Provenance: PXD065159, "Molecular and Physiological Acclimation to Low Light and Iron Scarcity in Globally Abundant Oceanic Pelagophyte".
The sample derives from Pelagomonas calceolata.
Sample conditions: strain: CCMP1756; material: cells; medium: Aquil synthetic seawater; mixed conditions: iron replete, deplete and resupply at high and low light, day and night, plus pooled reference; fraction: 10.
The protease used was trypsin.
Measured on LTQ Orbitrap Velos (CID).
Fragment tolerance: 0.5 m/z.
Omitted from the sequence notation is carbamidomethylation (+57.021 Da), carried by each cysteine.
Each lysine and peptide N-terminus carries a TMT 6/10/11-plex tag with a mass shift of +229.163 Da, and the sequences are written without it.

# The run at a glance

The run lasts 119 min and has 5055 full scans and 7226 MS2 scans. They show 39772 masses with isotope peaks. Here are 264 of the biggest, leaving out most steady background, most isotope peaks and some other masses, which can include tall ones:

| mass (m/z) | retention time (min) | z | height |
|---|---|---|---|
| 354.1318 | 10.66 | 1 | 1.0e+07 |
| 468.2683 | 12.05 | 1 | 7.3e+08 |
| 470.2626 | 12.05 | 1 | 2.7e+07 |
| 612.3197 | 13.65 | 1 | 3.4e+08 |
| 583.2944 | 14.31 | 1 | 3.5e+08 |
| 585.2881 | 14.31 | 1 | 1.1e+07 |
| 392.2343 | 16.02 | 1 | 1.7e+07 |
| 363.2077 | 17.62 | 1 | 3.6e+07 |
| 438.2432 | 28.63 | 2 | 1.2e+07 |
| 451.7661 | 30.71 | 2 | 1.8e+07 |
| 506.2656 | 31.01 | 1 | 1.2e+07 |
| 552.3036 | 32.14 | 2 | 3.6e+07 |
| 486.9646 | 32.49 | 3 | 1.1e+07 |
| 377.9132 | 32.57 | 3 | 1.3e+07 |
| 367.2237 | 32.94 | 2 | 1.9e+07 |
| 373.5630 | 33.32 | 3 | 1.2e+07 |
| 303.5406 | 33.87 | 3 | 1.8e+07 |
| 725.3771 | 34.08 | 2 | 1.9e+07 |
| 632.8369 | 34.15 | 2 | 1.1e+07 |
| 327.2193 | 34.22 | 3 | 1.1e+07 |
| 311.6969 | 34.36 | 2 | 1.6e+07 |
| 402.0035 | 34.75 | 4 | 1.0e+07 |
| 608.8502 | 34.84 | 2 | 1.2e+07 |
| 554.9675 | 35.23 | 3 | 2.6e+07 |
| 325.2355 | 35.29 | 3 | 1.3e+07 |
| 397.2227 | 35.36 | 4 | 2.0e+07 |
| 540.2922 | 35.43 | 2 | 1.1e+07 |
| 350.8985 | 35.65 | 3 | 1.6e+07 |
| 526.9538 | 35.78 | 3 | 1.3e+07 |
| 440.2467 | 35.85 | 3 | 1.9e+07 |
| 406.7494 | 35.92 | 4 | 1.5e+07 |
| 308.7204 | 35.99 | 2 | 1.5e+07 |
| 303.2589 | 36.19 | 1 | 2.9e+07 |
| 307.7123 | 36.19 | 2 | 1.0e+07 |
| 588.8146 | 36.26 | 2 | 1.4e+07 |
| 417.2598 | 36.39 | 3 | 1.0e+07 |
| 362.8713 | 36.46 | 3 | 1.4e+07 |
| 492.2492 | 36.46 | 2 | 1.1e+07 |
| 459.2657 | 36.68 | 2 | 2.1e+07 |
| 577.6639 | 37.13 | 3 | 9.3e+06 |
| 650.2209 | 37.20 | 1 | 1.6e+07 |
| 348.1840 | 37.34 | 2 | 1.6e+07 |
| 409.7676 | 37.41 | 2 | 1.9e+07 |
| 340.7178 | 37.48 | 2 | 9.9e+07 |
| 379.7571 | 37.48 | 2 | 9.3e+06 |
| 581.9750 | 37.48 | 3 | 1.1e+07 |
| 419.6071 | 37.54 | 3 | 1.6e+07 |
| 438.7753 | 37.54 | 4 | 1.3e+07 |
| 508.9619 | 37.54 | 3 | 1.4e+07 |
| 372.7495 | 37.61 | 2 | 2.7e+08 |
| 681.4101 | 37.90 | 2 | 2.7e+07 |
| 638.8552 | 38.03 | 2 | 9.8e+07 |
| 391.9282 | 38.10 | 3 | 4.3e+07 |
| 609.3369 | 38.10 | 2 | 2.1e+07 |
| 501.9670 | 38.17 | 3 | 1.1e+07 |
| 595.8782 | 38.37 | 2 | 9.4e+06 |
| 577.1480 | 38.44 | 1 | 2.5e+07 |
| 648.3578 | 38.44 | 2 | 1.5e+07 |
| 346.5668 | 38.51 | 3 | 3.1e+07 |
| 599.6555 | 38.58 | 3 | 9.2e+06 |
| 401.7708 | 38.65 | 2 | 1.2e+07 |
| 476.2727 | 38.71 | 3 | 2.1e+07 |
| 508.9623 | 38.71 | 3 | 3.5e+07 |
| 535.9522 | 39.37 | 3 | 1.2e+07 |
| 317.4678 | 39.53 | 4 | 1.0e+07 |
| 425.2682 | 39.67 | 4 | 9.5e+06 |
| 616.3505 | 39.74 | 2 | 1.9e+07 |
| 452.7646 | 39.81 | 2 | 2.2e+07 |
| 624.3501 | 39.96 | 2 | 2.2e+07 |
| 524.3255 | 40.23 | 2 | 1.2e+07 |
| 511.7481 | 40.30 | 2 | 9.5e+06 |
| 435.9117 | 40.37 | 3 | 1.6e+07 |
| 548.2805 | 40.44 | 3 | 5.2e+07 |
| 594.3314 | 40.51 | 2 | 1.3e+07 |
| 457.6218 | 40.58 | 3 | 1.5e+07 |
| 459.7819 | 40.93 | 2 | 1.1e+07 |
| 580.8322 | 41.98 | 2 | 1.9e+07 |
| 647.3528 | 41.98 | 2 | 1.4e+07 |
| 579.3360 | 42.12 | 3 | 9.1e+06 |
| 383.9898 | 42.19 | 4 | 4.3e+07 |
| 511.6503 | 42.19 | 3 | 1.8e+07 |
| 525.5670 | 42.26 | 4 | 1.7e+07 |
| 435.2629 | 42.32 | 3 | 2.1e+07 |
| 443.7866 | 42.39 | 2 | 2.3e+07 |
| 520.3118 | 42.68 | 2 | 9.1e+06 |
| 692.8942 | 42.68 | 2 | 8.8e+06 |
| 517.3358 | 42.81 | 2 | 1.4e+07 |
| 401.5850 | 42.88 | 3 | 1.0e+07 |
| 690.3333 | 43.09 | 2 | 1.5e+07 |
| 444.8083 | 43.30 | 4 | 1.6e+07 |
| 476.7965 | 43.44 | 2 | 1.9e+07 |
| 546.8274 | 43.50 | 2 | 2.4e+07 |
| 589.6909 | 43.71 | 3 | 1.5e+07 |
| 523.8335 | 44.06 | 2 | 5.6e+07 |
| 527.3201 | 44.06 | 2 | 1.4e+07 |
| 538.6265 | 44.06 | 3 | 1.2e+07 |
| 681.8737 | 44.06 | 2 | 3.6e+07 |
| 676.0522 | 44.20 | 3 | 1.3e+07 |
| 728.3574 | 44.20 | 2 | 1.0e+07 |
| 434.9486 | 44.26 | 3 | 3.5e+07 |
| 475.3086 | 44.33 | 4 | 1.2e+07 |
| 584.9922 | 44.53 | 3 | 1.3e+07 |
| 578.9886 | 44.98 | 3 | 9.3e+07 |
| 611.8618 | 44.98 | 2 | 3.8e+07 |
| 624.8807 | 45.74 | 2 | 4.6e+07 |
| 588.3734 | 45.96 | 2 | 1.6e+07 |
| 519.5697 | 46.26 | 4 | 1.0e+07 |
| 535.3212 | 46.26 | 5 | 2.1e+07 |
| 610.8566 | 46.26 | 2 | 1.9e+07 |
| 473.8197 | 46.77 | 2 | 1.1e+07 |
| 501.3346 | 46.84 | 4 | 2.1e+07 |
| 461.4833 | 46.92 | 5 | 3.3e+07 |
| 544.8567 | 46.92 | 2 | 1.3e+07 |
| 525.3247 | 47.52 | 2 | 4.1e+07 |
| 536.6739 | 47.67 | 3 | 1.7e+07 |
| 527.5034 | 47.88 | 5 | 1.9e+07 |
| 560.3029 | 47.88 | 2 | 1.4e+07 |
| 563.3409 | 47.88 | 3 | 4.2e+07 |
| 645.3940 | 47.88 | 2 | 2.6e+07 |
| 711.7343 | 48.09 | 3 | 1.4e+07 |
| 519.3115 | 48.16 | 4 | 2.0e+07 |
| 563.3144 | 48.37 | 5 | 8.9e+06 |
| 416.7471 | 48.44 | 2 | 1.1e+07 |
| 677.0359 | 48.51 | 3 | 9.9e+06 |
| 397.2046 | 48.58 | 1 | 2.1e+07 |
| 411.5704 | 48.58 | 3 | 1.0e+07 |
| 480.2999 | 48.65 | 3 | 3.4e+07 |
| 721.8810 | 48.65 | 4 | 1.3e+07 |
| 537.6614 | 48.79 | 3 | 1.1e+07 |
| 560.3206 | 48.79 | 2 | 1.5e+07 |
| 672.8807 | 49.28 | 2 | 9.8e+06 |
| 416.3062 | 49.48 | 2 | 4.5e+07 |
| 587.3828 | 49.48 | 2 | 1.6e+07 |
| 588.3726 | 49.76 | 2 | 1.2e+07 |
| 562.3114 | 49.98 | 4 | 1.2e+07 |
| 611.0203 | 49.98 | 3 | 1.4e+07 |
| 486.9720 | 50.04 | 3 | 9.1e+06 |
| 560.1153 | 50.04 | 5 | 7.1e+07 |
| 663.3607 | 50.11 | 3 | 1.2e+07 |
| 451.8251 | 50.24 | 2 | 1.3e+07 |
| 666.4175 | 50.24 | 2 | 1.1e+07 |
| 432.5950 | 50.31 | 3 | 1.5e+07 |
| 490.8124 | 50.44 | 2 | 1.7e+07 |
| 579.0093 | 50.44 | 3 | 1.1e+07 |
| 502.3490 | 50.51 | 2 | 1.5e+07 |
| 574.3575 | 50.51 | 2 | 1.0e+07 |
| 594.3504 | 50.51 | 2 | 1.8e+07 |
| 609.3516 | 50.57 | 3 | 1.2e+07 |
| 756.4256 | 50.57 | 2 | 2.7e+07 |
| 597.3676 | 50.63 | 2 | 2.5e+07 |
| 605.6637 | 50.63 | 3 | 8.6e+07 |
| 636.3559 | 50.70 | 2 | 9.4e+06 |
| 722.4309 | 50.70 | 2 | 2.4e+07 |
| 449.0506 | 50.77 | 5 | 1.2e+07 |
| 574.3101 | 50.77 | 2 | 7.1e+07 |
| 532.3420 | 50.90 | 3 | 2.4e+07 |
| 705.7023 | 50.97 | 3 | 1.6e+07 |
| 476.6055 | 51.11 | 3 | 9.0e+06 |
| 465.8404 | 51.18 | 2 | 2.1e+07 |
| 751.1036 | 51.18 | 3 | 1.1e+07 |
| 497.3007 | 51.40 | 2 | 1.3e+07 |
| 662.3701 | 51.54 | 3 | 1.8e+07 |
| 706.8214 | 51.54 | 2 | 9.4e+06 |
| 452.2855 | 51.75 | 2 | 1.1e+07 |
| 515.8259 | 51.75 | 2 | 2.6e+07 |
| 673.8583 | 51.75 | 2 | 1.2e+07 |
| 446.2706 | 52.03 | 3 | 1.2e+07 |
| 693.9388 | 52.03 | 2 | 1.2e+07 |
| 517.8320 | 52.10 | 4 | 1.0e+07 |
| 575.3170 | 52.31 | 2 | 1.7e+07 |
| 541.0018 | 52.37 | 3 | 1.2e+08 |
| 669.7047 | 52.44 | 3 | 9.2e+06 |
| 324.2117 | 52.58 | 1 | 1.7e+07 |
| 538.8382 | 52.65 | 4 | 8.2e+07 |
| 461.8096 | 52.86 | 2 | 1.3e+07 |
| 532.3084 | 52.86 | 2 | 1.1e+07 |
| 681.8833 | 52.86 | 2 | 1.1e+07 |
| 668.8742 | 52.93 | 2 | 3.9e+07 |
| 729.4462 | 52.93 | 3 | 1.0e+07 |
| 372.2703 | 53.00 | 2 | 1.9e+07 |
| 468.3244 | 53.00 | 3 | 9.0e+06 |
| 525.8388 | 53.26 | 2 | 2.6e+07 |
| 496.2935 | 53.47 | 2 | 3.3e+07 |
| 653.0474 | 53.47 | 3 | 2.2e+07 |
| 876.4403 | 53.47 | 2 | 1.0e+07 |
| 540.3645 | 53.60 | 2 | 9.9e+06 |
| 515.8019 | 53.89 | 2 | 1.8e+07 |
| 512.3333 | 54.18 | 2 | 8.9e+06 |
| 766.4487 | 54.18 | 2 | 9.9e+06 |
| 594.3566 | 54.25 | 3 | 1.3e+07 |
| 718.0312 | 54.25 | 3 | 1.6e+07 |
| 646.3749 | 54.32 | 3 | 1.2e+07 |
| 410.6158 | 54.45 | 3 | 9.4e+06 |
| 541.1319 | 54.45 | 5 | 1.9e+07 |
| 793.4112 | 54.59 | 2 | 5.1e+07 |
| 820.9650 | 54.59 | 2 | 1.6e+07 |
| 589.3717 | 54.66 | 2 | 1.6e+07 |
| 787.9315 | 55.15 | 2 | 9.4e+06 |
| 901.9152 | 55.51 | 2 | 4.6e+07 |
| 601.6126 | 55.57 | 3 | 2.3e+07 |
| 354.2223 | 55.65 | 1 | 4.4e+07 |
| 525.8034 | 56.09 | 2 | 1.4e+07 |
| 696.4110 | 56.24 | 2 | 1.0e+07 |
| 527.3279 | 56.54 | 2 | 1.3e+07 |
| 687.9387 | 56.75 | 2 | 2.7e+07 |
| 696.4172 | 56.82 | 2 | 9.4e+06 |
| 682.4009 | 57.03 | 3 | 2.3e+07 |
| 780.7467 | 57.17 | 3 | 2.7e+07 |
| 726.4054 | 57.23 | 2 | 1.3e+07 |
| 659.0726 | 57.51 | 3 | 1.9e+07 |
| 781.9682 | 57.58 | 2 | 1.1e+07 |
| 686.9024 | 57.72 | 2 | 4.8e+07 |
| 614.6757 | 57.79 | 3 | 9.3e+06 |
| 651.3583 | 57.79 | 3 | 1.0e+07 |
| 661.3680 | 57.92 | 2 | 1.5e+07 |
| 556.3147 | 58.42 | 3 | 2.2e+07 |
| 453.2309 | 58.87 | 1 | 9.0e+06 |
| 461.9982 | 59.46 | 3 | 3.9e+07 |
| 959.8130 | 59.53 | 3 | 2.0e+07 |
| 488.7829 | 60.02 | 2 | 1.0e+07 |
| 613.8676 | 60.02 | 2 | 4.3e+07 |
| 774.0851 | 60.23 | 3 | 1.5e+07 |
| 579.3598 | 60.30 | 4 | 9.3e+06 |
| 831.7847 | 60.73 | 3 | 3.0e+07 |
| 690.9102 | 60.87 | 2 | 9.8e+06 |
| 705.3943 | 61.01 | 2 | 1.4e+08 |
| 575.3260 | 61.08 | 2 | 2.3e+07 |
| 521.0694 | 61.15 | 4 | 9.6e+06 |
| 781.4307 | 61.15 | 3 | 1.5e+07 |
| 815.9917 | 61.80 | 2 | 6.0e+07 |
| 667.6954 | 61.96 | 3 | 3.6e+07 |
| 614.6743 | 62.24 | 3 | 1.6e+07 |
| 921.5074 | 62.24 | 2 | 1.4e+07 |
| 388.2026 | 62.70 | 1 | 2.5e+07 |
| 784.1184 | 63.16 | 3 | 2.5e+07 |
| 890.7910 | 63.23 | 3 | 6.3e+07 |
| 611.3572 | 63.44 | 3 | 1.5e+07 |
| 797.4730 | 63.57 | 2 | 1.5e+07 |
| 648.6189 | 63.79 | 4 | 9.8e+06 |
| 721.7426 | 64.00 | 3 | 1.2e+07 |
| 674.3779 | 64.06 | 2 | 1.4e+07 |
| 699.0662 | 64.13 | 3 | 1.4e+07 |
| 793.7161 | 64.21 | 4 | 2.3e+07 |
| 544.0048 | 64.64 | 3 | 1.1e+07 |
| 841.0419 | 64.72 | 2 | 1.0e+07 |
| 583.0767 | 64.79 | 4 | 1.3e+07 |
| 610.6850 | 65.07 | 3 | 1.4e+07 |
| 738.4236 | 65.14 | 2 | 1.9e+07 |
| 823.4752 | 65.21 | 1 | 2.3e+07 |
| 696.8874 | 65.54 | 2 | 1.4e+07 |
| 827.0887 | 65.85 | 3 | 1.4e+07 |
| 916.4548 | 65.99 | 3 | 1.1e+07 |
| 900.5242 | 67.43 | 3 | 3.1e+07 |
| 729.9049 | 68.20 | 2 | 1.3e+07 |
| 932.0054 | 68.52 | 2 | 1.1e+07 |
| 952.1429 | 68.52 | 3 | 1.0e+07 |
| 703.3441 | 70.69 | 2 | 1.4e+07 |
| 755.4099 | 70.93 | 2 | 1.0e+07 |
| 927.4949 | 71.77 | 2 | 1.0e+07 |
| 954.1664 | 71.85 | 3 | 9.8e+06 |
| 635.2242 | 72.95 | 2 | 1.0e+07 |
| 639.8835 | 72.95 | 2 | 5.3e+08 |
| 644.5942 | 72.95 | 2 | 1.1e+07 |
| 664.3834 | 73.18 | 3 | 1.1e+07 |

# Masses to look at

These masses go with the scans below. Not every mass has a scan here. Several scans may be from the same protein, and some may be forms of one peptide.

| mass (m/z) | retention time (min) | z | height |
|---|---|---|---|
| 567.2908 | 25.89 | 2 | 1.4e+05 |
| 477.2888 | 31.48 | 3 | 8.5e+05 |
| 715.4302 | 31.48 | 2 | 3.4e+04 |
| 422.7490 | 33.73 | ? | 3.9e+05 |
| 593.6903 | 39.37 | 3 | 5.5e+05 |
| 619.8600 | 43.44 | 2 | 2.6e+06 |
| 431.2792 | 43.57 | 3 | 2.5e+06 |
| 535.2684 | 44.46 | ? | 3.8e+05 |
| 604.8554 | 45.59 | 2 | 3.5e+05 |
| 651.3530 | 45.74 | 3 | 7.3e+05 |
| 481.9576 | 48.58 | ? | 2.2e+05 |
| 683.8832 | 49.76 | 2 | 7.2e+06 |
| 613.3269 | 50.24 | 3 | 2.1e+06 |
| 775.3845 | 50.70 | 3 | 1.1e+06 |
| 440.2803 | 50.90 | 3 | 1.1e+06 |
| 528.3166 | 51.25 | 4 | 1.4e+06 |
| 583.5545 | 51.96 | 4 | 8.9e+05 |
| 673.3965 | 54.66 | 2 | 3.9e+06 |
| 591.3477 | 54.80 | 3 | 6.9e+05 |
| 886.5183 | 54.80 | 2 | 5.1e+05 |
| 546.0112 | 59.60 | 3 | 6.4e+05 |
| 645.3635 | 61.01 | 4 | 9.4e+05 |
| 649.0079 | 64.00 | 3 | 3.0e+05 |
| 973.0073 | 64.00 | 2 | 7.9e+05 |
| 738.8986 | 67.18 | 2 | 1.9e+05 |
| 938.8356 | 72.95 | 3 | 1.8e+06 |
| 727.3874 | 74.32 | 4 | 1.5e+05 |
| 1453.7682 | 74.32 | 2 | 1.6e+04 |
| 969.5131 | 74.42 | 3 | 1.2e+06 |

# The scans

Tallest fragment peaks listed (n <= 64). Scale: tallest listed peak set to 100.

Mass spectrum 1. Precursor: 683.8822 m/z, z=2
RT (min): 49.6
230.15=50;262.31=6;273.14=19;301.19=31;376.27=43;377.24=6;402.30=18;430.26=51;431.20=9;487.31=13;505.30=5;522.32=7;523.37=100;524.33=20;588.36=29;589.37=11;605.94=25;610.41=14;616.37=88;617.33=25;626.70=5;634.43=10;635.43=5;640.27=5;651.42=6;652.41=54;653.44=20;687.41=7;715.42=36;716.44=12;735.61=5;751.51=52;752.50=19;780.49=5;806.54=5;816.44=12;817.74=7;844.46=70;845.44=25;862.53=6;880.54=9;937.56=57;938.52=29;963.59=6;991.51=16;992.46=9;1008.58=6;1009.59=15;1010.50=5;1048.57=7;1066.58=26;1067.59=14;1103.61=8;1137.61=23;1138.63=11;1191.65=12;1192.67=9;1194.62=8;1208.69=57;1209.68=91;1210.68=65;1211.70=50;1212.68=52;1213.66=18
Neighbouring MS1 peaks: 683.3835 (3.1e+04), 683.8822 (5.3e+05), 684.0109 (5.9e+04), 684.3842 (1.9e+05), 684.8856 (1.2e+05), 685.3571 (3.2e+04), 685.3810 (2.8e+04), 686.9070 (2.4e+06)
Fragment matches: 273.14 = a1; 301.19 = b1; 376.27 = y1; 377.24 = y1+i; 402.30 = a2; 430.26 = b2; 431.20 = b2+i; 487.31 = b3; 505.30 = y2-18; 523.37 = y2; 524.33 = y2+i; 588.36 = a4; 616.37 = b4; 617.33 = b4+i; 634.43 = y3-18; 652.41 = y3; 653.44 = y3+i; 687.41 = a5; 715.42 = b5; 716.44 = b5+i; 751.51 = y4; 752.50 = y4+i; 816.44 = a6; 844.46 = b6; 845.44 = b6+i; 862.53 = y5-18; 880.54 = y5; 937.56 = y6; 938.52 = y6+i; 963.59 = a7; 991.51 = b7; 992.46 = b7+i; 1048.57 = y7-18; 1066.58 = y7; 1067.59 = y7+i
Likeliest peptide: AEGEVEFK
Conf.: very high
From: Histidine kinase/HSP90-like ATPase domain-containing protein (PECAL_1P33710, A0A8J2SFG5)

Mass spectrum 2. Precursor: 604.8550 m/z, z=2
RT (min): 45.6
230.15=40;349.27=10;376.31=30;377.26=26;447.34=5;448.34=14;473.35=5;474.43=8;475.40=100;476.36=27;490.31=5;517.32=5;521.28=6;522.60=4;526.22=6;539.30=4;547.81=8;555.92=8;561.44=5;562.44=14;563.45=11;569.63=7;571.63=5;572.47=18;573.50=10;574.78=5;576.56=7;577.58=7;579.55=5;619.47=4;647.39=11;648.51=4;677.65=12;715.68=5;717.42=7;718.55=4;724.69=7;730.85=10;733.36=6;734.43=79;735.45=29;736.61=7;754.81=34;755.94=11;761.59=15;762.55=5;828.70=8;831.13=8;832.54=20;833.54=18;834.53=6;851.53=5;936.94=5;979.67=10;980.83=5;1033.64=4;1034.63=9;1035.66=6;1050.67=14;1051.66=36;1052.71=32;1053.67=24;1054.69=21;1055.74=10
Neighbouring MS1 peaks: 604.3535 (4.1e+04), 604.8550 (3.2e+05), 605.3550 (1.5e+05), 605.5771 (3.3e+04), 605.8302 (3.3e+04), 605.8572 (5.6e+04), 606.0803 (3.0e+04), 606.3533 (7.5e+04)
Fragment matches: 349.27 = a1; 376.31 = y1; 377.26 = b1; 448.34 = b2; 475.40 = y2; 476.36 = y2+i; 562.44 = b3; 572.47 = y3-18; 619.47 = b4; 647.39 = y4; 648.51 = y4+i; 717.42 = b5-17; 734.43 = b5; 735.45 = b5+i; 761.59 = y5; 762.55 = y5+i; 832.54 = y6; 833.54 = b6; 834.53 = b6+i
Likeliest peptide: FANGDVK
Conf.: very high
From: Centromere protein J C-terminal domain-containing protein (PECAL_1P33520, A0A8J2SFT4)

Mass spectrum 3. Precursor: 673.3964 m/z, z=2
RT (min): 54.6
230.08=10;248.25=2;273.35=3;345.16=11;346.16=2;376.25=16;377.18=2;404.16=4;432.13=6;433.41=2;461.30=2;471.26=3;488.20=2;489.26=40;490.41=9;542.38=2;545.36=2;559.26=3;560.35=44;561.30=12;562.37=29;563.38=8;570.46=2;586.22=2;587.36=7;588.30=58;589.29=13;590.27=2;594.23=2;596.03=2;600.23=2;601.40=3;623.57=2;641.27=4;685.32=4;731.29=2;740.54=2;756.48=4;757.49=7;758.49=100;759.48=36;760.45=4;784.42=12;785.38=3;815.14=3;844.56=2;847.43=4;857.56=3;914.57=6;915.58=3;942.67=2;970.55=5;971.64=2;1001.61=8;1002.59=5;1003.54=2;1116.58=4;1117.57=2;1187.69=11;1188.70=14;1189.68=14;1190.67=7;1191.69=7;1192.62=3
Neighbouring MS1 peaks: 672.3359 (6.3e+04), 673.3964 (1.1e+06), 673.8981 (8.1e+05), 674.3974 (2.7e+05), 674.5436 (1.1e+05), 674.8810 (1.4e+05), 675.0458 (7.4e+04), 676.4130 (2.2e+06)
Fragment matches: 345.16 = b1; 376.25 = y1; 377.18 = y1+i; 404.16 = a2; 432.13 = b2; 461.30 = a3; 471.26 = b3-18; 489.26 = b3; 490.41 = b3+i; 545.36 = y2-17; 560.35 = a4; 562.37 = y2; 563.38 = y2+i; 588.30 = b4; 589.29 = b4+i; 685.32 = b5; 756.48 = a6; 758.49 = y4; 759.48 = y4+i; 784.42 = b6; 785.38 = b6+i; 857.56 = y5; 914.57 = y6; 915.58 = y6+i; 970.55 = b7; 971.64 = b7+i; 1001.61 = y7; 1002.59 = y7+i
Likeliest peptide: DSGVPVWK
Conf.: very high
From: PWWP domain-containing protein (PECAL_2P14730, A0A8J2WU54)

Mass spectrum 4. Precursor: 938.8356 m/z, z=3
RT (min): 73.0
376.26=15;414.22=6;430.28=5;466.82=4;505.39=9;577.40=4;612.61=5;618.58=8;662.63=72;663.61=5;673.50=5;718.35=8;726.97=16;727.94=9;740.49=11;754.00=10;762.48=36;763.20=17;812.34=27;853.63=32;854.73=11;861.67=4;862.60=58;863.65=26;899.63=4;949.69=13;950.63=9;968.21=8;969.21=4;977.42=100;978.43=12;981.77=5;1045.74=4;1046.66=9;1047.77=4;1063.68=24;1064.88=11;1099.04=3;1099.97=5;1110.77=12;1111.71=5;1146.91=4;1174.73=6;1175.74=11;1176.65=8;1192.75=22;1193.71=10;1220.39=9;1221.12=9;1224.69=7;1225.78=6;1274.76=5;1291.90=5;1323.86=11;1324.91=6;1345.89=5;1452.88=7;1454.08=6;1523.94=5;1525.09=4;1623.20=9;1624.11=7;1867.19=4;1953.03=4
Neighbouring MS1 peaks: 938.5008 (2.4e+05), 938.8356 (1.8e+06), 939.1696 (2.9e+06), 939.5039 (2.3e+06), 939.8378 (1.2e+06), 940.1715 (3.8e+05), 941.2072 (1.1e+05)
Fragment matches: 376.26 = y1; 505.39 = y2; 577.40 = b3; 618.58 = y3; 662.63 = b10(2+); 726.97 = b11(2+); 740.49 = b4; 762.48 = b12(2+); 812.34 = b13(2+); 853.63 = b5; 854.73 = b5+i; 862.60 = y5; 863.65 = y5+i; 949.69 = y6; 950.63 = y6+i; 968.21 = b16-18(2+); 977.42 = b16(2+); 1045.74 = y7-18; 1046.66 = y7-17; 1047.77 = y7-17+i; 1063.68 = y7; 1064.88 = y7+i; 1099.04 = b18(2+); 1110.77 = b8; 1111.71 = b8+i; 1146.91 = b19-18(2+); 1174.73 = y8-18; 1175.74 = y8-17; 1176.65 = y8-17+i; 1192.75 = y8; 1193.71 = y8+i; 1220.39 = b20(2+); 1224.69 = b9; 1225.78 = b9+i; 1274.76 = y9-17; 1291.90 = y9; 1323.86 = b10; 1324.91 = b10+i; 1345.89 = y10-17; 1452.88 = b11; 1454.08 = b11+i; 1523.94 = b12; 1525.09 = b12+i; 1953.03 = b16
Likeliest peptide: AIYYIAGENVEAVENSPFLEK
Conf.: very high
From: Histidine kinase/HSP90-like ATPase domain-containing protein (PECAL_1P33710, A0A8J2SFG5)

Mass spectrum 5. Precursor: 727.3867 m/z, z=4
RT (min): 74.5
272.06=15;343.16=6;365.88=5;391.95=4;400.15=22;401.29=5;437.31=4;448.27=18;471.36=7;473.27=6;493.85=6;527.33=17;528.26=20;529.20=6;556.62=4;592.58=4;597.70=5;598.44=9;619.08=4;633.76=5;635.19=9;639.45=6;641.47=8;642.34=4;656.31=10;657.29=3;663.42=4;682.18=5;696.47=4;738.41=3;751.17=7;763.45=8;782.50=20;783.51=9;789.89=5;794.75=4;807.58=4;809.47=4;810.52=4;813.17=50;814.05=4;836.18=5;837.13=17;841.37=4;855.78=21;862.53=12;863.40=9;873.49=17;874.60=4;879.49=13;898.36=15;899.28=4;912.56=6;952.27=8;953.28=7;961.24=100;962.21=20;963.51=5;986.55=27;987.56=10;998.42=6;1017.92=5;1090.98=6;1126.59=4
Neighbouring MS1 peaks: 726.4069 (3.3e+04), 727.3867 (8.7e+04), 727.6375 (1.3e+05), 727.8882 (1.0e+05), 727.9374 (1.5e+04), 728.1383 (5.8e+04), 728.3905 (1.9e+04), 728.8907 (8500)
Fragment matches: 272.06 = y2; 343.16 = y3; 400.15 = y4; 401.29 = y4+i; 471.36 = y5; 527.33 = b3; 528.26 = y6; 529.20 = y6+i; 598.44 = b4; 656.31 = y7; 657.29 = y7+i; 763.45 = b12(2+); 782.50 = y17-18(2+); 813.17 = b13(2+); 862.53 = b14(2+); 873.49 = b6; 874.60 = b6+i; 898.36 = b15(2+); 961.24 = y20(2+); 986.55 = b7; 987.56 = b7+i
Likeliest peptide: ALIADCLPEIEAVVAEANAAQGAGAPR
Conf.: very high
From: Homoserine dehydrogenase (PECAL_3P28860, A0A8J2WYN7)

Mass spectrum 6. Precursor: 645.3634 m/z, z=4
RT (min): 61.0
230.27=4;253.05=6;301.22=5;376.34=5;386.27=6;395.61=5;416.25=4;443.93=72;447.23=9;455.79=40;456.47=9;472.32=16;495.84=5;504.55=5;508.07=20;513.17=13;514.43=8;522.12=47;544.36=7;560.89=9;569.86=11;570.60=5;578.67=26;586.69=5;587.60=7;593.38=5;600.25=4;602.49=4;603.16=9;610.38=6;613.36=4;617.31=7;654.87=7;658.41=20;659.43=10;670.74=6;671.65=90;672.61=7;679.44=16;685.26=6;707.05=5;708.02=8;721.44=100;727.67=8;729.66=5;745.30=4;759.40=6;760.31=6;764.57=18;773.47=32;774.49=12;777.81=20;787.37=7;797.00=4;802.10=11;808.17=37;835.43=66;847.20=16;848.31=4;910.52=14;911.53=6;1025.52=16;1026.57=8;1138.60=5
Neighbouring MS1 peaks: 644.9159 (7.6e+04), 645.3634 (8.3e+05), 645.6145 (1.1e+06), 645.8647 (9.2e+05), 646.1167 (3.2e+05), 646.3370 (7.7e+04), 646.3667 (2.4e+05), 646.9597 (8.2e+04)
Fragment matches: 301.22 = b1; 416.25 = y3; 443.93 = b4(2+); 455.79 = y7(2+); 472.32 = b5(2+); 522.12 = b6(2+); 544.36 = y4; 560.89 = y9-18(2+); 569.86 = y9(2+); 578.67 = b7(2+); 654.87 = y11(2+); 658.41 = y5; 659.43 = y5+i; 671.65 = b9(2+); 679.44 = b15(3+); 721.44 = b10(2+); 764.57 = b17(3+); 773.47 = y6; 774.49 = y6+i; 777.81 = b11(2+); 835.43 = b12(2+); 847.20 = y15(2+); 910.52 = y7; 911.53 = y7+i; 1025.52 = y8; 1026.57 = y8+i; 1138.60 = y9
Likeliest peptide: AIKDGVIDAVIDHDNQQIR
Conf.: very high
From: PCI domain-containing protein (PCAL00307_LOCUS16173, A0A6S8WNT1)

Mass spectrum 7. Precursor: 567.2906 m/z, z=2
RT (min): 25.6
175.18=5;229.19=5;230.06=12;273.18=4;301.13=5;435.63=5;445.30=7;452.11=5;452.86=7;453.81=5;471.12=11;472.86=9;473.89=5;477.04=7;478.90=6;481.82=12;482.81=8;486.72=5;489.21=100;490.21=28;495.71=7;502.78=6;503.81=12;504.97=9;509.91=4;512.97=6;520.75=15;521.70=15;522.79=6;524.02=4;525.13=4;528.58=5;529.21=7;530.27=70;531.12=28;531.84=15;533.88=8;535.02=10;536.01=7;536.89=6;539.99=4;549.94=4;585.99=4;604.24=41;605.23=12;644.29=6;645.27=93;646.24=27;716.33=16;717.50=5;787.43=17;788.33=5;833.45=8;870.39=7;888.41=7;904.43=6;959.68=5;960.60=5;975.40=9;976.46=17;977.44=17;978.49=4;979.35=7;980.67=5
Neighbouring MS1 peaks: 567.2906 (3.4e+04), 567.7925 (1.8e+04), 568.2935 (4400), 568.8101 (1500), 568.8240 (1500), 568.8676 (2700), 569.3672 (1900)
Fragment matches: 175.18 = y1; 229.19 = y2-17; 273.18 = a1; 301.13 = b1; 489.21 = y5; 490.21 = y5+i; 530.27 = b3; 531.12 = b3+i; 604.24 = y6; 605.23 = y6+i; 645.27 = b4; 646.24 = b4+i; 716.33 = b5; 717.50 = b5+i; 787.43 = b6; 788.33 = b6+i; 833.45 = y8; 870.39 = b7-18; 888.41 = b7
Likeliest peptide: ANDDAATAR
Conf.: very high
From: Uncharacterized protein (PECAL_1P17210, A0A8J2S4Y8)

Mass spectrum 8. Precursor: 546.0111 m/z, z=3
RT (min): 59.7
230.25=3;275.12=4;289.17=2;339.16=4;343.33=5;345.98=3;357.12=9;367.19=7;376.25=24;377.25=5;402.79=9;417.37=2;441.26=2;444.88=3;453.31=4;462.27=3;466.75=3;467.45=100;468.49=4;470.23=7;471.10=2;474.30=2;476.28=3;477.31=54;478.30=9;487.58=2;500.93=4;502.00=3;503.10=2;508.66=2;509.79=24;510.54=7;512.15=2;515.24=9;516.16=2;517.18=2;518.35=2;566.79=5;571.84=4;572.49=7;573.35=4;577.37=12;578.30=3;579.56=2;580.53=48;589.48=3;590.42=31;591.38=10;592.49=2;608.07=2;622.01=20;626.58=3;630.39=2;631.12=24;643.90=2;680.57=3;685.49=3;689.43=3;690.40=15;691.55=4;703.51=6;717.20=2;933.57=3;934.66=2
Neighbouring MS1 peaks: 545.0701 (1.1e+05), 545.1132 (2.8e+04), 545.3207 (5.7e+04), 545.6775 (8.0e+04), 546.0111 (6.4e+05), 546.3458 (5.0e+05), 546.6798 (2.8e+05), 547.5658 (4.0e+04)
Fragment matches: 367.19 = b1; 376.25 = y1; 377.25 = y1+i; 402.79 = b5(2+); 467.45 = b6(2+); 477.31 = y2; 478.30 = y2+i; 515.24 = b7-17(2+) or b7-18(2+); 577.37 = b3; 578.30 = b3+i; 580.53 = b8(2+); 590.42 = y3; 591.38 = y3+i; 622.01 = b9-18(2+); 631.12 = b9(2+); 685.49 = y4-18; 690.40 = b4; 691.55 = b4+i; 703.51 = y4; 933.57 = b6; 934.66 = b6+i
Likeliest peptide: HPIINELLTK
Conf.: very high
From: Histidine kinase/HSP90-like ATPase domain-containing protein (PECAL_1P33710, A0A8J2SFG5)

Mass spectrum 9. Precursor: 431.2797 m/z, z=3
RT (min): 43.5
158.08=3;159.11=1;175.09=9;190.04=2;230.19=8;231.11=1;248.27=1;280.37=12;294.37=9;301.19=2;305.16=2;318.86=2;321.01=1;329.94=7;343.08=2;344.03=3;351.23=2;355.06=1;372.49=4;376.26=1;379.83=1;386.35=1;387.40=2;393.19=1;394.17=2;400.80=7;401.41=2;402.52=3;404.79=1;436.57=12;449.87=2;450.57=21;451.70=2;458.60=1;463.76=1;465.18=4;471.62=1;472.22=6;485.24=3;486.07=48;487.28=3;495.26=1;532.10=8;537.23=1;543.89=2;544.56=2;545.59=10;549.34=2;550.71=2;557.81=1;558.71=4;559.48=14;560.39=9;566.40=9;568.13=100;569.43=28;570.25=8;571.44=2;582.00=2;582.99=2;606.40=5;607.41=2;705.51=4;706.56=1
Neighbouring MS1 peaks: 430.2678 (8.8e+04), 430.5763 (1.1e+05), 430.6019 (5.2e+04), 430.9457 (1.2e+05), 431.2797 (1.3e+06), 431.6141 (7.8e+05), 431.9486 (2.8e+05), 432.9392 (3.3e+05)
Fragment matches: 175.09 = y1; 294.37 = b1(2+); 305.16 = y2-17; 372.49 = b3(2+); 400.80 = b4(2+); 450.57 = b5(2+); 486.07 = b6(2+); 549.34 = y5; 559.48 = b7(2+) or a1; 606.40 = y6; 607.41 = y6+i; 705.51 = y7; 706.56 = y7+i
Likeliest peptide: KVGGVAFR
Conf.: high
From: Homoserine dehydrogenase (PECAL_3P28860, A0A8J2WYN7)

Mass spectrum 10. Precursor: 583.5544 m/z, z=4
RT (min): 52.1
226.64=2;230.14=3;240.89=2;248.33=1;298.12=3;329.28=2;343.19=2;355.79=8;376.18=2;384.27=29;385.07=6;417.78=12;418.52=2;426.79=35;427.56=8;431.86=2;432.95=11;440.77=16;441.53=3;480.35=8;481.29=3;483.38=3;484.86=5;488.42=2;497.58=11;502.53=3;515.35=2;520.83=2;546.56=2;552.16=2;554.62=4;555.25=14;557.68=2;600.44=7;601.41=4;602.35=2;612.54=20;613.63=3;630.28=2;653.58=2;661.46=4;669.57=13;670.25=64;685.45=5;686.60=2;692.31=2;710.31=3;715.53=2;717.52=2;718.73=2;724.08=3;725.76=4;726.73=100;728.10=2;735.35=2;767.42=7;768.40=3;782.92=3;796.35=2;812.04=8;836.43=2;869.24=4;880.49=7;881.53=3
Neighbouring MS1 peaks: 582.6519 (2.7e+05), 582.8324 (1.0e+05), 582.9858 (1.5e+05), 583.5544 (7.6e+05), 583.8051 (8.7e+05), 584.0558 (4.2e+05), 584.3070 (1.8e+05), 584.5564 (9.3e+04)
Fragment matches: 355.79 = b4(2+); 376.18 = y1; 384.27 = b5(2+); 432.95 = y5(2+); 440.77 = b6(2+); 480.35 = b2; 481.29 = b2+i; 497.58 = b7(2+) or y6(2+); 555.25 = b8(2+) or y7(2+); 612.54 = y8(2+) or b9(2+); 669.57 = y9(2+) or b10(2+); 710.31 = b4; 717.52 = y4; 726.73 = y10(2+); 767.42 = b5; 768.40 = b5+i; 782.92 = y11(2+); 869.24 = y13(2+); 880.49 = b6; 881.53 = b6+i
Likeliest peptide: LHDDGIIDDDEFRQGK
Conf.: very high
From: HMG box domain-containing protein (PECAL_5P25930, A0A8J2SVE9)

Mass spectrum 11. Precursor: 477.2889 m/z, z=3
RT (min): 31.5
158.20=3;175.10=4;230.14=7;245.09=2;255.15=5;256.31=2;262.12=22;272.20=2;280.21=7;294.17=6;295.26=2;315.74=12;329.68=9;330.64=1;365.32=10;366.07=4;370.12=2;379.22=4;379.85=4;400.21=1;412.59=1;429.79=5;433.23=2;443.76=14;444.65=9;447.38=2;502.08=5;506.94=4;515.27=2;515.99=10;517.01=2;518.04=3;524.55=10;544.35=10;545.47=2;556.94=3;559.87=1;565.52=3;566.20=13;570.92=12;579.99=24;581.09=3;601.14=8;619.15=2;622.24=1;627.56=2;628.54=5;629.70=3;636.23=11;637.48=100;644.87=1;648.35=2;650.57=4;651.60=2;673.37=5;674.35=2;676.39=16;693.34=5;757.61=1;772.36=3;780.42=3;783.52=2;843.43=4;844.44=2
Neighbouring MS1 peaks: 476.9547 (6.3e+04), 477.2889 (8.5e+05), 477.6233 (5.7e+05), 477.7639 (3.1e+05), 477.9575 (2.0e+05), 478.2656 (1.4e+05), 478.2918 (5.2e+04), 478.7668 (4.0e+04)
Fragment matches: 175.10 = y1; 255.15 = y2-17; 272.20 = y2; 329.68 = b2(2+); 443.76 = b4(2+); 515.99 = b6(2+); 544.35 = y5; 545.47 = y5+i; 570.92 = b7-18(2+); 579.99 = b7(2+); 628.54 = b8(2+); 673.37 = y6; 674.35 = y6+i; 772.36 = y7; 843.43 = y8; 844.44 = y8+i
Likeliest peptide: KAVEGSQPR
Conf.: very high
From: PCI domain-containing protein (PCAL00307_LOCUS16173, A0A6S8WNT1)

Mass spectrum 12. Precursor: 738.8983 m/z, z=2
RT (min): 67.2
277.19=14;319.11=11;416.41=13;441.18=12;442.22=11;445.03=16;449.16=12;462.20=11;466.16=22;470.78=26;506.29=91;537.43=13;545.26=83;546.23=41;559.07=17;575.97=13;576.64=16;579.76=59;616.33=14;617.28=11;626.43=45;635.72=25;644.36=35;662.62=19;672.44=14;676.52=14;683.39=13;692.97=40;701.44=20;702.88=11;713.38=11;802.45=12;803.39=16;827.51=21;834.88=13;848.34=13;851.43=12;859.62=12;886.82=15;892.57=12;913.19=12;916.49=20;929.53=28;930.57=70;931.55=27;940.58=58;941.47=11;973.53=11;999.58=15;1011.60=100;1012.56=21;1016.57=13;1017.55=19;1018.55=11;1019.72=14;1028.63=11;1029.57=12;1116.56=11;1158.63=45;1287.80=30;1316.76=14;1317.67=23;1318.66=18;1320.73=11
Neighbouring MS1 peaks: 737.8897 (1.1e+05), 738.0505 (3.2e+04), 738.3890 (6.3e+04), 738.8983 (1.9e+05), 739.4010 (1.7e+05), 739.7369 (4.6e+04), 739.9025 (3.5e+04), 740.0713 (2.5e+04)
Fragment matches: 319.11 = y3; 416.41 = b2; 449.16 = y4-17; 466.16 = y4; 626.43 = b4; 713.38 = b5; 827.51 = b6; 851.43 = y8; 940.58 = b7; 941.47 = b7+i; 1011.60 = b8; 1012.56 = b8+i; 1158.63 = b9; 1287.80 = b10
Likeliest peptide: VSPISNLAFENG
Conf.: very high
From: Uncharacterized protein (PECAL_2P16500, A0A8J2WHH2)

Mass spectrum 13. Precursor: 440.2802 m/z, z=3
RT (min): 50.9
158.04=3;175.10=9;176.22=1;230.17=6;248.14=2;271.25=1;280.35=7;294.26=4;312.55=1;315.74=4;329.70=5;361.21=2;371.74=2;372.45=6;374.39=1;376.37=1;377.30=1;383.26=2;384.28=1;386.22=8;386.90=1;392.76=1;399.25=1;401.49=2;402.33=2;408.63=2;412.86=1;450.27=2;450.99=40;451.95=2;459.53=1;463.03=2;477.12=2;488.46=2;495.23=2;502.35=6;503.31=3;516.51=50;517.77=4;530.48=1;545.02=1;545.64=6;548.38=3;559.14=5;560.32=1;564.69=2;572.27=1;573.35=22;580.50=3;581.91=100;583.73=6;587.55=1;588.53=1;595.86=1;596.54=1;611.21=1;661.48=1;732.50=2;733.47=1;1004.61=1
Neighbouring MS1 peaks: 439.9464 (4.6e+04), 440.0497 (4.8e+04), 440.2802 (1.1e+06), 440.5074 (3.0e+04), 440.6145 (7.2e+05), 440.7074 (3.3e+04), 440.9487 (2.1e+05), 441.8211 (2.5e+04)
Fragment matches: 158.04 = y1-17; 175.10 = y1; 294.26 = b1(2+); 329.70 = b2(2+); 450.99 = b4(2+); 516.51 = b5(2+); 548.38 = y4; 573.35 = b6(2+); 732.50 = y6; 733.47 = y6+i
Likeliest peptide: KALEMLR
Conf.: very high
From: Histidine kinase/HSP90-like ATPase domain-containing protein (PECAL_1P33710, A0A8J2SFG5)

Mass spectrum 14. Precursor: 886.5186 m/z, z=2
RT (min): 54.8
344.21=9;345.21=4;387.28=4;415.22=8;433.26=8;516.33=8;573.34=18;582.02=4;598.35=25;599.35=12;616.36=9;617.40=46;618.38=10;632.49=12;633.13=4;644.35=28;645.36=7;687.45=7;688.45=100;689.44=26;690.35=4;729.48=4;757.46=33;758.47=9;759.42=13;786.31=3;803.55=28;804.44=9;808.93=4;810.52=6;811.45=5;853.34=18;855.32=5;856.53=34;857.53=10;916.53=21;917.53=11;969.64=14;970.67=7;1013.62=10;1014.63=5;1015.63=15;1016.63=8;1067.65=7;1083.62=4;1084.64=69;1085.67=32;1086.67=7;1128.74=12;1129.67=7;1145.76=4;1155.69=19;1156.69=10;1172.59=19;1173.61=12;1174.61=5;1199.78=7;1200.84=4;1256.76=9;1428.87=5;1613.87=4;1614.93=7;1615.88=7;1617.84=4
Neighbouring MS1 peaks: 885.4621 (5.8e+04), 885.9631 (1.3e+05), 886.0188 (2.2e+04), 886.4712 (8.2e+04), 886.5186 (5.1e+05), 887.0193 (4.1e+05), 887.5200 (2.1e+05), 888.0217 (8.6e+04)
Fragment matches: 344.21 = b1; 387.28 = a2; 433.26 = y2; 516.33 = b3; 573.34 = b4; 616.36 = a5; 617.40 = y4; 618.38 = y4+i; 644.35 = b5; 645.36 = b5+i; 688.45 = y5; 689.44 = y5+i; 729.48 = a6; 757.46 = b6; 758.47 = b6+i; 803.55 = y6; 804.44 = y6+i; 856.53 = b7; 857.53 = b7+i; 916.53 = y7; 917.53 = y7+i; 969.64 = b8; 970.67 = b8+i; 1015.63 = y8; 1016.63 = y8+i; 1067.65 = b9-17; 1084.64 = b9; 1085.67 = b9+i; 1128.74 = y9; 1129.67 = y9+i; 1155.69 = b10; 1156.69 = b10+i; 1199.78 = y10; 1200.84 = y10+i; 1256.76 = y11; 1428.87 = y13
Likeliest peptide: NATGALVLDAPSGK
Conf.: very high
From: HMG box domain-containing protein (PECAL_5P25930, A0A8J2SVE9)

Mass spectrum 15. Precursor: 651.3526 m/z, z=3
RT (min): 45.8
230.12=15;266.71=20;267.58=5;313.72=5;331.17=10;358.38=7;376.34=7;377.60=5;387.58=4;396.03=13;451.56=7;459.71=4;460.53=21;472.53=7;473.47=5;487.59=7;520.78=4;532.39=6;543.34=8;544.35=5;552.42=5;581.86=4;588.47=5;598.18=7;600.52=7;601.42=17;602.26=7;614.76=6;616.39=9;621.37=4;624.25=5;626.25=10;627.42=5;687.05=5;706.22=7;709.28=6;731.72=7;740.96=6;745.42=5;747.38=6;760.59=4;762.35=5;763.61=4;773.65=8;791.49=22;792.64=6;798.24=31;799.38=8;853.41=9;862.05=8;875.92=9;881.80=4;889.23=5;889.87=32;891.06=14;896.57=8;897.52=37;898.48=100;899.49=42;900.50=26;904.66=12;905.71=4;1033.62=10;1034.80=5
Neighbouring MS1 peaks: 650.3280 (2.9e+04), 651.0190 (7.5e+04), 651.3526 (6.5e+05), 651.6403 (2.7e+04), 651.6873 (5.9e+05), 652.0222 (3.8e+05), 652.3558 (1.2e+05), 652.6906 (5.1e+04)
Fragment matches: 266.71 = y2(2+); 331.17 = y3(2+); 358.38 = b1; 396.03 = y4(2+); 460.53 = y5(2+); 532.39 = y2; 543.34 = b3; 616.39 = a4; 626.25 = b4-18; 740.96 = y10(2+); 791.49 = b5; 792.64 = b5+i; 798.24 = y11(2+); 889.87 = b11(2+); 904.66 = b6; 905.71 = b6+i; 1033.62 = b7; 1034.80 = b7+i
Likeliest peptide: QNATFIEEEEKR
Conf.: very high
From: Uncharacterized protein (PCAL00307_LOCUS1307, A0A7S3ZK66)

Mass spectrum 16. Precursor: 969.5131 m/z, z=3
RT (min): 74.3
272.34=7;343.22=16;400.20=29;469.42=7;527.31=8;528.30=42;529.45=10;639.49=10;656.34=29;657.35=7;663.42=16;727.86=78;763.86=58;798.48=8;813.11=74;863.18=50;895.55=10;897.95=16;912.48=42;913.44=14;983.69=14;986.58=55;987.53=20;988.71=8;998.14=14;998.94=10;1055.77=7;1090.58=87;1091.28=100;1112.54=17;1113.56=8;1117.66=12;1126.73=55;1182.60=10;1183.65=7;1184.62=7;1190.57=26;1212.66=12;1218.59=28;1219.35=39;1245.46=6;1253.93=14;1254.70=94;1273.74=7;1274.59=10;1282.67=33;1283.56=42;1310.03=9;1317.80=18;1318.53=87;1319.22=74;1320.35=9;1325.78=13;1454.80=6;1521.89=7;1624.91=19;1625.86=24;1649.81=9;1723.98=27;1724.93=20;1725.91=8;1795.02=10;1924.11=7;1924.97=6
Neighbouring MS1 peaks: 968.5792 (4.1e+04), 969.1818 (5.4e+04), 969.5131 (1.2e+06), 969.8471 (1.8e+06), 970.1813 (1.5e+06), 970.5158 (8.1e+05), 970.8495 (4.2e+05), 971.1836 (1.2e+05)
The same neutral mass as scan 5, at another charge and at about the same time. Recurring here: that scan's b7, b13(2+), b15(2+), y2, y3, y4, y6 and y7.
Fragment matches: 272.34 = y2; 343.22 = y3; 400.20 = y4; 527.31 = b3; 528.30 = y6; 529.45 = y6+i; 656.34 = y7; 657.35 = y7+i; 663.42 = b10(2+); 798.48 = y9; 813.11 = b13(2+); 895.55 = y10-17; 897.95 = b15(2+); 912.48 = y10; 913.44 = y10+i; 983.69 = y11; 986.58 = b7; 987.53 = b7+i; 998.14 = b17(2+); 1090.58 = b19(2+); 1112.54 = y12; 1113.56 = y12+i; 1183.65 = y13; 1184.62 = a9; 1190.57 = y24(2+); 1212.66 = b9; 1218.59 = b22(2+); 1245.46 = b23-18(2+); 1273.74 = b24-18(2+); 1282.67 = y14 or b24(2+); 1318.53 = b25(2+); 1325.78 = b10; 1454.80 = b11; 1624.91 = b13; 1723.98 = b14; 1724.93 = b14+i; 1795.02 = b15; 1924.11 = b16; 1924.97 = b16+i
Likeliest peptide: ALIADCLPEIEAVVAEANAAQGAGAPR
Conf.: very high
From: Homoserine dehydrogenase (PECAL_3P28860, A0A8J2WYN7)

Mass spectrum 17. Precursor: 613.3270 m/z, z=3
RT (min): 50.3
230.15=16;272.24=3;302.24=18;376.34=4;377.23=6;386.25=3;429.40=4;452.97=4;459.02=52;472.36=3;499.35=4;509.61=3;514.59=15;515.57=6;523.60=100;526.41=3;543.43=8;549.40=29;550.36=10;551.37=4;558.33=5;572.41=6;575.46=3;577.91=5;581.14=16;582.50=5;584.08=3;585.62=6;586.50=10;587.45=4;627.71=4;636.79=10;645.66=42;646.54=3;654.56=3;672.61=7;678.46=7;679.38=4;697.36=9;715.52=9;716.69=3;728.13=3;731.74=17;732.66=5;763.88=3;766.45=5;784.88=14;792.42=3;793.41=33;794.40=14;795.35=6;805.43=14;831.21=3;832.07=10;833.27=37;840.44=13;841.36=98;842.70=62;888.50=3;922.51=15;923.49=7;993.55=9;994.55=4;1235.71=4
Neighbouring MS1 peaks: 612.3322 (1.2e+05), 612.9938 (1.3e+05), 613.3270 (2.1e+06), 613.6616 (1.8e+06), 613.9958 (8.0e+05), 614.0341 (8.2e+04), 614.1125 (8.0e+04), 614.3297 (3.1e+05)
Fragment matches: 302.24 = y3(2+); 377.23 = b1; 459.02 = y6(2+); 514.59 = y7-18(2+) or y2-18; 523.60 = y7(2+); 549.40 = b3; 550.36 = b3+i; 581.14 = y8(2+); 586.50 = y3-17; 587.45 = y3-17+i; 636.79 = y9-18(2+) or y9-17(2+); 645.66 = y9(2+); 678.46 = b4; 679.38 = b4+i; 715.52 = y4-17; 716.69 = y4-17+i; 731.74 = y11(2+); 793.41 = b5; 794.40 = b5+i; 922.51 = b6; 923.49 = b6+i; 993.55 = b7; 994.55 = b7+i; 1235.71 = b9
Likeliest peptide: FGDEDEALEAKR
Conf.: very high
From: Histidine kinase/HSP90-like ATPase domain-containing protein (PECAL_1P33710, A0A8J2SFG5)

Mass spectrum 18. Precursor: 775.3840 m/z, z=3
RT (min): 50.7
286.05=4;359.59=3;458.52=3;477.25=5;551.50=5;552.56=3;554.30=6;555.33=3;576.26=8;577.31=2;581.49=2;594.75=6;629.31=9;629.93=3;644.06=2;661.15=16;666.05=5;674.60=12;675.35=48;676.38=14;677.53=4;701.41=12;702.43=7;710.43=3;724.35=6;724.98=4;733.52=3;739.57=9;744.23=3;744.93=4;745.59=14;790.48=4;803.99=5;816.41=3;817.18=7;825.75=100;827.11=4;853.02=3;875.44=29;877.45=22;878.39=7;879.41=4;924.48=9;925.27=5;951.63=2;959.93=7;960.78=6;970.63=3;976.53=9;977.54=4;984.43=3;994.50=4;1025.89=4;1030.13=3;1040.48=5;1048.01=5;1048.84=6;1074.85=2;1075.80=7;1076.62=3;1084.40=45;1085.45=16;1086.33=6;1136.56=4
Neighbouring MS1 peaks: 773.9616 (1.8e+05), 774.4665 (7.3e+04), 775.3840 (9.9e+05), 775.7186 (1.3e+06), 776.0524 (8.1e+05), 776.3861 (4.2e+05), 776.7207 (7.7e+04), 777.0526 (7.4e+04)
Fragment matches: 477.25 = y4; 554.30 = b4-17; 576.26 = y5; 577.31 = y5+i; 675.35 = y6; 676.38 = y6+i; 701.41 = b5-17; 702.43 = b5-17+i; 724.35 = b12(2+); 790.48 = y7; 803.99 = y15(2+); 825.75 = b14(2+); 877.45 = y8; 878.39 = y8+i; 924.48 = b16(2+); 976.53 = y9; 977.54 = y9+i; 1136.56 = y10
Likeliest peptide: GAGRFPTANSCVSDVVACAR
Conf.: very high
From: Homoserine dehydrogenase (PECAL_3P28860, A0A8J2WYN7)

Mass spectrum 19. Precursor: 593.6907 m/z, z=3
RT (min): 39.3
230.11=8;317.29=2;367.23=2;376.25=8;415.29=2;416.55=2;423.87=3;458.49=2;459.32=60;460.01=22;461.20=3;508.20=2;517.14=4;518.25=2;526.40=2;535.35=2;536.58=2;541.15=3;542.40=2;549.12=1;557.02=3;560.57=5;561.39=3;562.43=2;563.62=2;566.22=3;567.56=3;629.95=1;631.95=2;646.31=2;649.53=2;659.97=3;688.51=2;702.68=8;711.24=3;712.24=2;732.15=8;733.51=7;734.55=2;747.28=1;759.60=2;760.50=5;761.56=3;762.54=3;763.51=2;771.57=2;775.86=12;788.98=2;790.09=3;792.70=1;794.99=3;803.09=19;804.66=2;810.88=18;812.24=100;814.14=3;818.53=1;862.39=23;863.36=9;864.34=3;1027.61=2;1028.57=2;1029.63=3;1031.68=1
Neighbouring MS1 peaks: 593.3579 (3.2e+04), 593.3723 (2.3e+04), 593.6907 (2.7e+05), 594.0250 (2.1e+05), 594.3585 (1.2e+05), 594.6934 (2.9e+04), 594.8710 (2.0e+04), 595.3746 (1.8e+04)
Fragment matches: 376.25 = y1; 459.32 = y4(2+); 567.56 = y6(2+); 646.31 = b5; 659.97 = y8(2+); 702.68 = b10(2+); 732.15 = y10(2+); 733.51 = y2; 734.55 = y2+i; 862.39 = b7; 863.36 = b7+i
Likeliest peptide: SGSGQTDALKK
Conf.: very high
From: Uncharacterized protein (PECAL_5P28610, A0A8J2SVS1)

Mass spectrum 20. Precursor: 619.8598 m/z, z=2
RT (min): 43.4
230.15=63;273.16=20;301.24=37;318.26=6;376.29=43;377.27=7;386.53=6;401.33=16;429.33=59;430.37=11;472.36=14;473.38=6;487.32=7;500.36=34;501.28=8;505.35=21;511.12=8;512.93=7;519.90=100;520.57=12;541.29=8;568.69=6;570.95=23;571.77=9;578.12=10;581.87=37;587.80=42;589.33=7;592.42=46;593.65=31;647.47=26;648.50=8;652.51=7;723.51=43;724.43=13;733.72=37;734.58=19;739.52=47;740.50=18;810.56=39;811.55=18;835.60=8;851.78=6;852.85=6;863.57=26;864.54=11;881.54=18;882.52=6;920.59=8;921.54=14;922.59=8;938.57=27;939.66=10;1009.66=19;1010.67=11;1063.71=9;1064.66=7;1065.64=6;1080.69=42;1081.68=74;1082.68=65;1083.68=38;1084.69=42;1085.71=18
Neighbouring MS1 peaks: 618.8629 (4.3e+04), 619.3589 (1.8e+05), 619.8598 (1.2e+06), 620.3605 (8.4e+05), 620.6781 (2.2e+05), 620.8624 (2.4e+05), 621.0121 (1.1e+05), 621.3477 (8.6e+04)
Fragment matches: 273.16 = a1; 301.24 = b1; 376.29 = y1; 377.27 = y1+i; 401.33 = a2; 429.33 = b2; 430.37 = b2+i; 472.36 = a3; 487.32 = y2-18; 500.36 = b3; 501.28 = b3+i; 505.35 = y2; 592.42 = y3; 647.47 = b4; 648.50 = b4+i; 739.52 = y4; 740.50 = y4+i; 810.56 = y5; 811.55 = y5+i; 835.60 = a6; 863.57 = b6; 864.54 = b6+i; 920.59 = y6-18; 921.54 = y6-17; 922.59 = y6-17+i; 938.57 = y6; 939.66 = y6+i
Likeliest peptide: AQAFSEK
Conf.: very high
From: Histidine kinase/HSP90-like ATPase domain-containing protein (PECAL_1P33710, A0A8J2SFG5)

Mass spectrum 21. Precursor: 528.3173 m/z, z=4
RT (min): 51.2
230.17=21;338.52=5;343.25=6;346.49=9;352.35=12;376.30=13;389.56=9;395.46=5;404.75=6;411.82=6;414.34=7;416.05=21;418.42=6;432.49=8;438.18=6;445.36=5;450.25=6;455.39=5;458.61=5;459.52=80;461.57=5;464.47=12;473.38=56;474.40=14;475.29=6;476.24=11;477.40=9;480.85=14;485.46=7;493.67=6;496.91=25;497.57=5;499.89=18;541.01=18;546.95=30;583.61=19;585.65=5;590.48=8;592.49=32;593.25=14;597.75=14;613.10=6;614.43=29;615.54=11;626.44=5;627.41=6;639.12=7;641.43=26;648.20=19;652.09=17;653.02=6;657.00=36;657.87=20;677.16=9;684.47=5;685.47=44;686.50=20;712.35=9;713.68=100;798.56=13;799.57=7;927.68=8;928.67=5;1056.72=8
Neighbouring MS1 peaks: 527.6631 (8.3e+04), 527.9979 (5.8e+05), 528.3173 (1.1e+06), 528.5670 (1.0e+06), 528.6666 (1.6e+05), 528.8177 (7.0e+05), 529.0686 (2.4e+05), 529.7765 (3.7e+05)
Fragment matches: 376.30 = y1; 414.34 = b2; 416.05 = y3(2+); 459.52 = y4(2+); 464.47 = b7(2+); 473.38 = y2; 474.40 = y2+i; 476.24 = y8(3+); 485.46 = b3; 499.89 = y9(3+); 546.95 = b11(3+); 583.61 = y6-18(2+); 592.49 = y6(2+); 614.43 = b4; 615.54 = b4+i; 657.00 = y7(2+); 685.47 = b5; 686.50 = b5+i; 713.68 = y8(2+); 798.56 = b6; 799.57 = b6+i; 927.68 = b7; 928.67 = b7+i; 1056.72 = b8
Likeliest peptide: ALAEAIEEHSKPK
Conf.: very high
From: PWWP domain-containing protein (PECAL_2P14730, A0A8J2WU54)

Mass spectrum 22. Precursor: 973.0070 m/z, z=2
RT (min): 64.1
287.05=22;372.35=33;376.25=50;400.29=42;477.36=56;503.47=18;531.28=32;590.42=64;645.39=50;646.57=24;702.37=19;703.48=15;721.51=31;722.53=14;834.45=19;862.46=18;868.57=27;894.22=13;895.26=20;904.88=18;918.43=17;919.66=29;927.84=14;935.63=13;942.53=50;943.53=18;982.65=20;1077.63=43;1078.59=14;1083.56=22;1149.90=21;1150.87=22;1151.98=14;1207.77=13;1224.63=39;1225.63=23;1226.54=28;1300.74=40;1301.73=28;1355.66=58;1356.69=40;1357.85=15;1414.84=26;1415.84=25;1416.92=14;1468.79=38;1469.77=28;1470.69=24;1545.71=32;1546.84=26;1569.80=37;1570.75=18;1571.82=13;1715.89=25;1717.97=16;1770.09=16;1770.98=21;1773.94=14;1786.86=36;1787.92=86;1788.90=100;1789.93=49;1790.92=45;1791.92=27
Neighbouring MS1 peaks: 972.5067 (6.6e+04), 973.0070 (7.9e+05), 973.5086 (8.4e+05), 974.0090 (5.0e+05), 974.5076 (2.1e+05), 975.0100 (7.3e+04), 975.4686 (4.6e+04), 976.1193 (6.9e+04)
Fragment matches: 372.35 = a2; 376.25 = y1; 400.29 = b2; 477.36 = y2; 503.47 = a3; 531.28 = b3; 590.42 = y3; 645.39 = b4; 646.57 = b4+i; 702.37 = b5; 721.51 = y4; 722.53 = y4+i; 834.45 = a6; 862.46 = b6; 868.57 = y5; 982.65 = y6; 1077.63 = b8; 1078.59 = b8+i; 1083.56 = y7; 1224.63 = b9; 1300.74 = y9; 1301.73 = y9+i; 1355.66 = b10; 1356.69 = b10+i; 1414.84 = y10; 1415.84 = y10+i; 1468.79 = b11; 1469.77 = b11+i; 1545.71 = y11; 1546.84 = y11+i; 1569.80 = b12; 1570.75 = b12+i
Likeliest peptide: GIMNGCTNFMLTK
Conf.: very high
From: Homoserine dehydrogenase (PECAL_3P28860, A0A8J2WYN7)

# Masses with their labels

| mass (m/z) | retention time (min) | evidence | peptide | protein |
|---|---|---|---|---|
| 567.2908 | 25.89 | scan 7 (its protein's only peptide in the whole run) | ANDDAATAR | Uncharacterized protein (A0A8J2S4Y8) (rests on one peptide) |
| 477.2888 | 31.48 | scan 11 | KAVEGSQPR | PCI domain-containing protein (A0A6S8WNT1) |
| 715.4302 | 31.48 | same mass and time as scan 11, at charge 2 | KAVEGSQPR | PCI domain-containing protein (A0A6S8WNT1) |
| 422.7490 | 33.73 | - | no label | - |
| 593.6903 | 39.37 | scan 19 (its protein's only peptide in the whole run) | SGSGQTDALKK | Uncharacterized protein (A0A8J2SVS1) (rests on one peptide) |
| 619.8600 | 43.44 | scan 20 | AQAFSEK | Histidine kinase/HSP90-like ATPase domain-containing protein (A0A8J2SFG5) |
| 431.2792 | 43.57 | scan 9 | KVGGVAFR | Homoserine dehydrogenase (A0A8J2WYN7) |
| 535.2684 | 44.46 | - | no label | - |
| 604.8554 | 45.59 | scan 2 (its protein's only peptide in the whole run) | FANGDVK | Centromere protein J C-terminal domain-containing protein (A0A8J2SFT4) (rests on one peptide) |
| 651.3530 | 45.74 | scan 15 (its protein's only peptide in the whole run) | QNATFIEEEEKR | Uncharacterized protein (A0A7S3ZK66) (rests on one peptide) |
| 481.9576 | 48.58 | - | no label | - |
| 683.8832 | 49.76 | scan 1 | AEGEVEFK | Histidine kinase/HSP90-like ATPase domain-containing protein (A0A8J2SFG5) |
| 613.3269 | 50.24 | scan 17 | FGDEDEALEAKR | Histidine kinase/HSP90-like ATPase domain-containing protein (A0A8J2SFG5) |
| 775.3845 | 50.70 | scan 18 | GAGRFPTANSCVSDVVACAR | Homoserine dehydrogenase (A0A8J2WYN7) |
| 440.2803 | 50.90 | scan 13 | KALEMLR | Histidine kinase/HSP90-like ATPase domain-containing protein (A0A8J2SFG5) |
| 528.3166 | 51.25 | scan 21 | ALAEAIEEHSKPK | PWWP domain-containing protein (A0A8J2WU54) |
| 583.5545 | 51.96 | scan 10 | LHDDGIIDDDEFRQGK | HMG box domain-containing protein (A0A8J2SVE9) |
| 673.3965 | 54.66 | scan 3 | DSGVPVWK | PWWP domain-containing protein (A0A8J2WU54) |
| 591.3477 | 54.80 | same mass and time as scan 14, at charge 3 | NATGALVLDAPSGK | HMG box domain-containing protein (A0A8J2SVE9) |
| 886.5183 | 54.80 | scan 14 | NATGALVLDAPSGK | HMG box domain-containing protein (A0A8J2SVE9) |
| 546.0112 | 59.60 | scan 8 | HPIINELLTK | Histidine kinase/HSP90-like ATPase domain-containing protein (A0A8J2SFG5) |
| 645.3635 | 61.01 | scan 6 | AIKDGVIDAVIDHDNQQIR | PCI domain-containing protein (A0A6S8WNT1) |
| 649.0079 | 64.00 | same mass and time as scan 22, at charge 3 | GIMNGCTNFMLTK | Homoserine dehydrogenase (A0A8J2WYN7) |
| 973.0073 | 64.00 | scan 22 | GIMNGCTNFMLTK | Homoserine dehydrogenase (A0A8J2WYN7) |
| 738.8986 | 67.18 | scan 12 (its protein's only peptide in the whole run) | VSPISNLAFENG | Uncharacterized protein (A0A8J2WHH2) (rests on one peptide) |
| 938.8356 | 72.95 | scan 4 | AIYYIAGENVEAVENSPFLEK | Histidine kinase/HSP90-like ATPase domain-containing protein (A0A8J2SFG5) |
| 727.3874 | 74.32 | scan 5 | ALIADCLPEIEAVVAEANAAQGAGAPR | Homoserine dehydrogenase (A0A8J2WYN7) |
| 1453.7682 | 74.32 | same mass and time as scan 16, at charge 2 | ALIADCLPEIEAVVAEANAAQGAGAPR | Homoserine dehydrogenase (A0A8J2WYN7) |
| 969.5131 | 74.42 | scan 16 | ALIADCLPEIEAVVAEANAAQGAGAPR | Homoserine dehydrogenase (A0A8J2WYN7) |

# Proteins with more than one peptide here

- Scans 1, 4, 8, 13, 17 and 20: 6 peptides of Histidine kinase/HSP90-like ATPase domain-containing protein (PECAL_1P33710, A0A8J2SFG5). These scans cover residues 330-337, 419-425, 516-536, 577-588, 644-650 and 668-677 of its 769 residues.
- Scans 3 and 21: 2 peptides of PWWP domain-containing protein (PECAL_2P14730, A0A8J2WU54). These scans cover residues 200-212 and 316-323 of its 586 residues.
- Scans 5, 9, 16, 18 and 22: 4 peptides of Homoserine dehydrogenase (PECAL_3P28860, A0A8J2WYN7). These scans cover residues 165-191, 224-236, 370-389 and 399-406 of its 490 residues.
- Scans 6 and 11: 2 peptides of PCI domain-containing protein (PCAL00307_LOCUS16173, A0A6S8WNT1). These scans cover residues 45-53 and 399-417 of its 491 residues.
- Scans 10 and 14: 2 peptides of HMG box domain-containing protein (PECAL_5P25930, A0A8J2SVE9). These scans cover residues 153-168 and 354-367 of its 473 residues.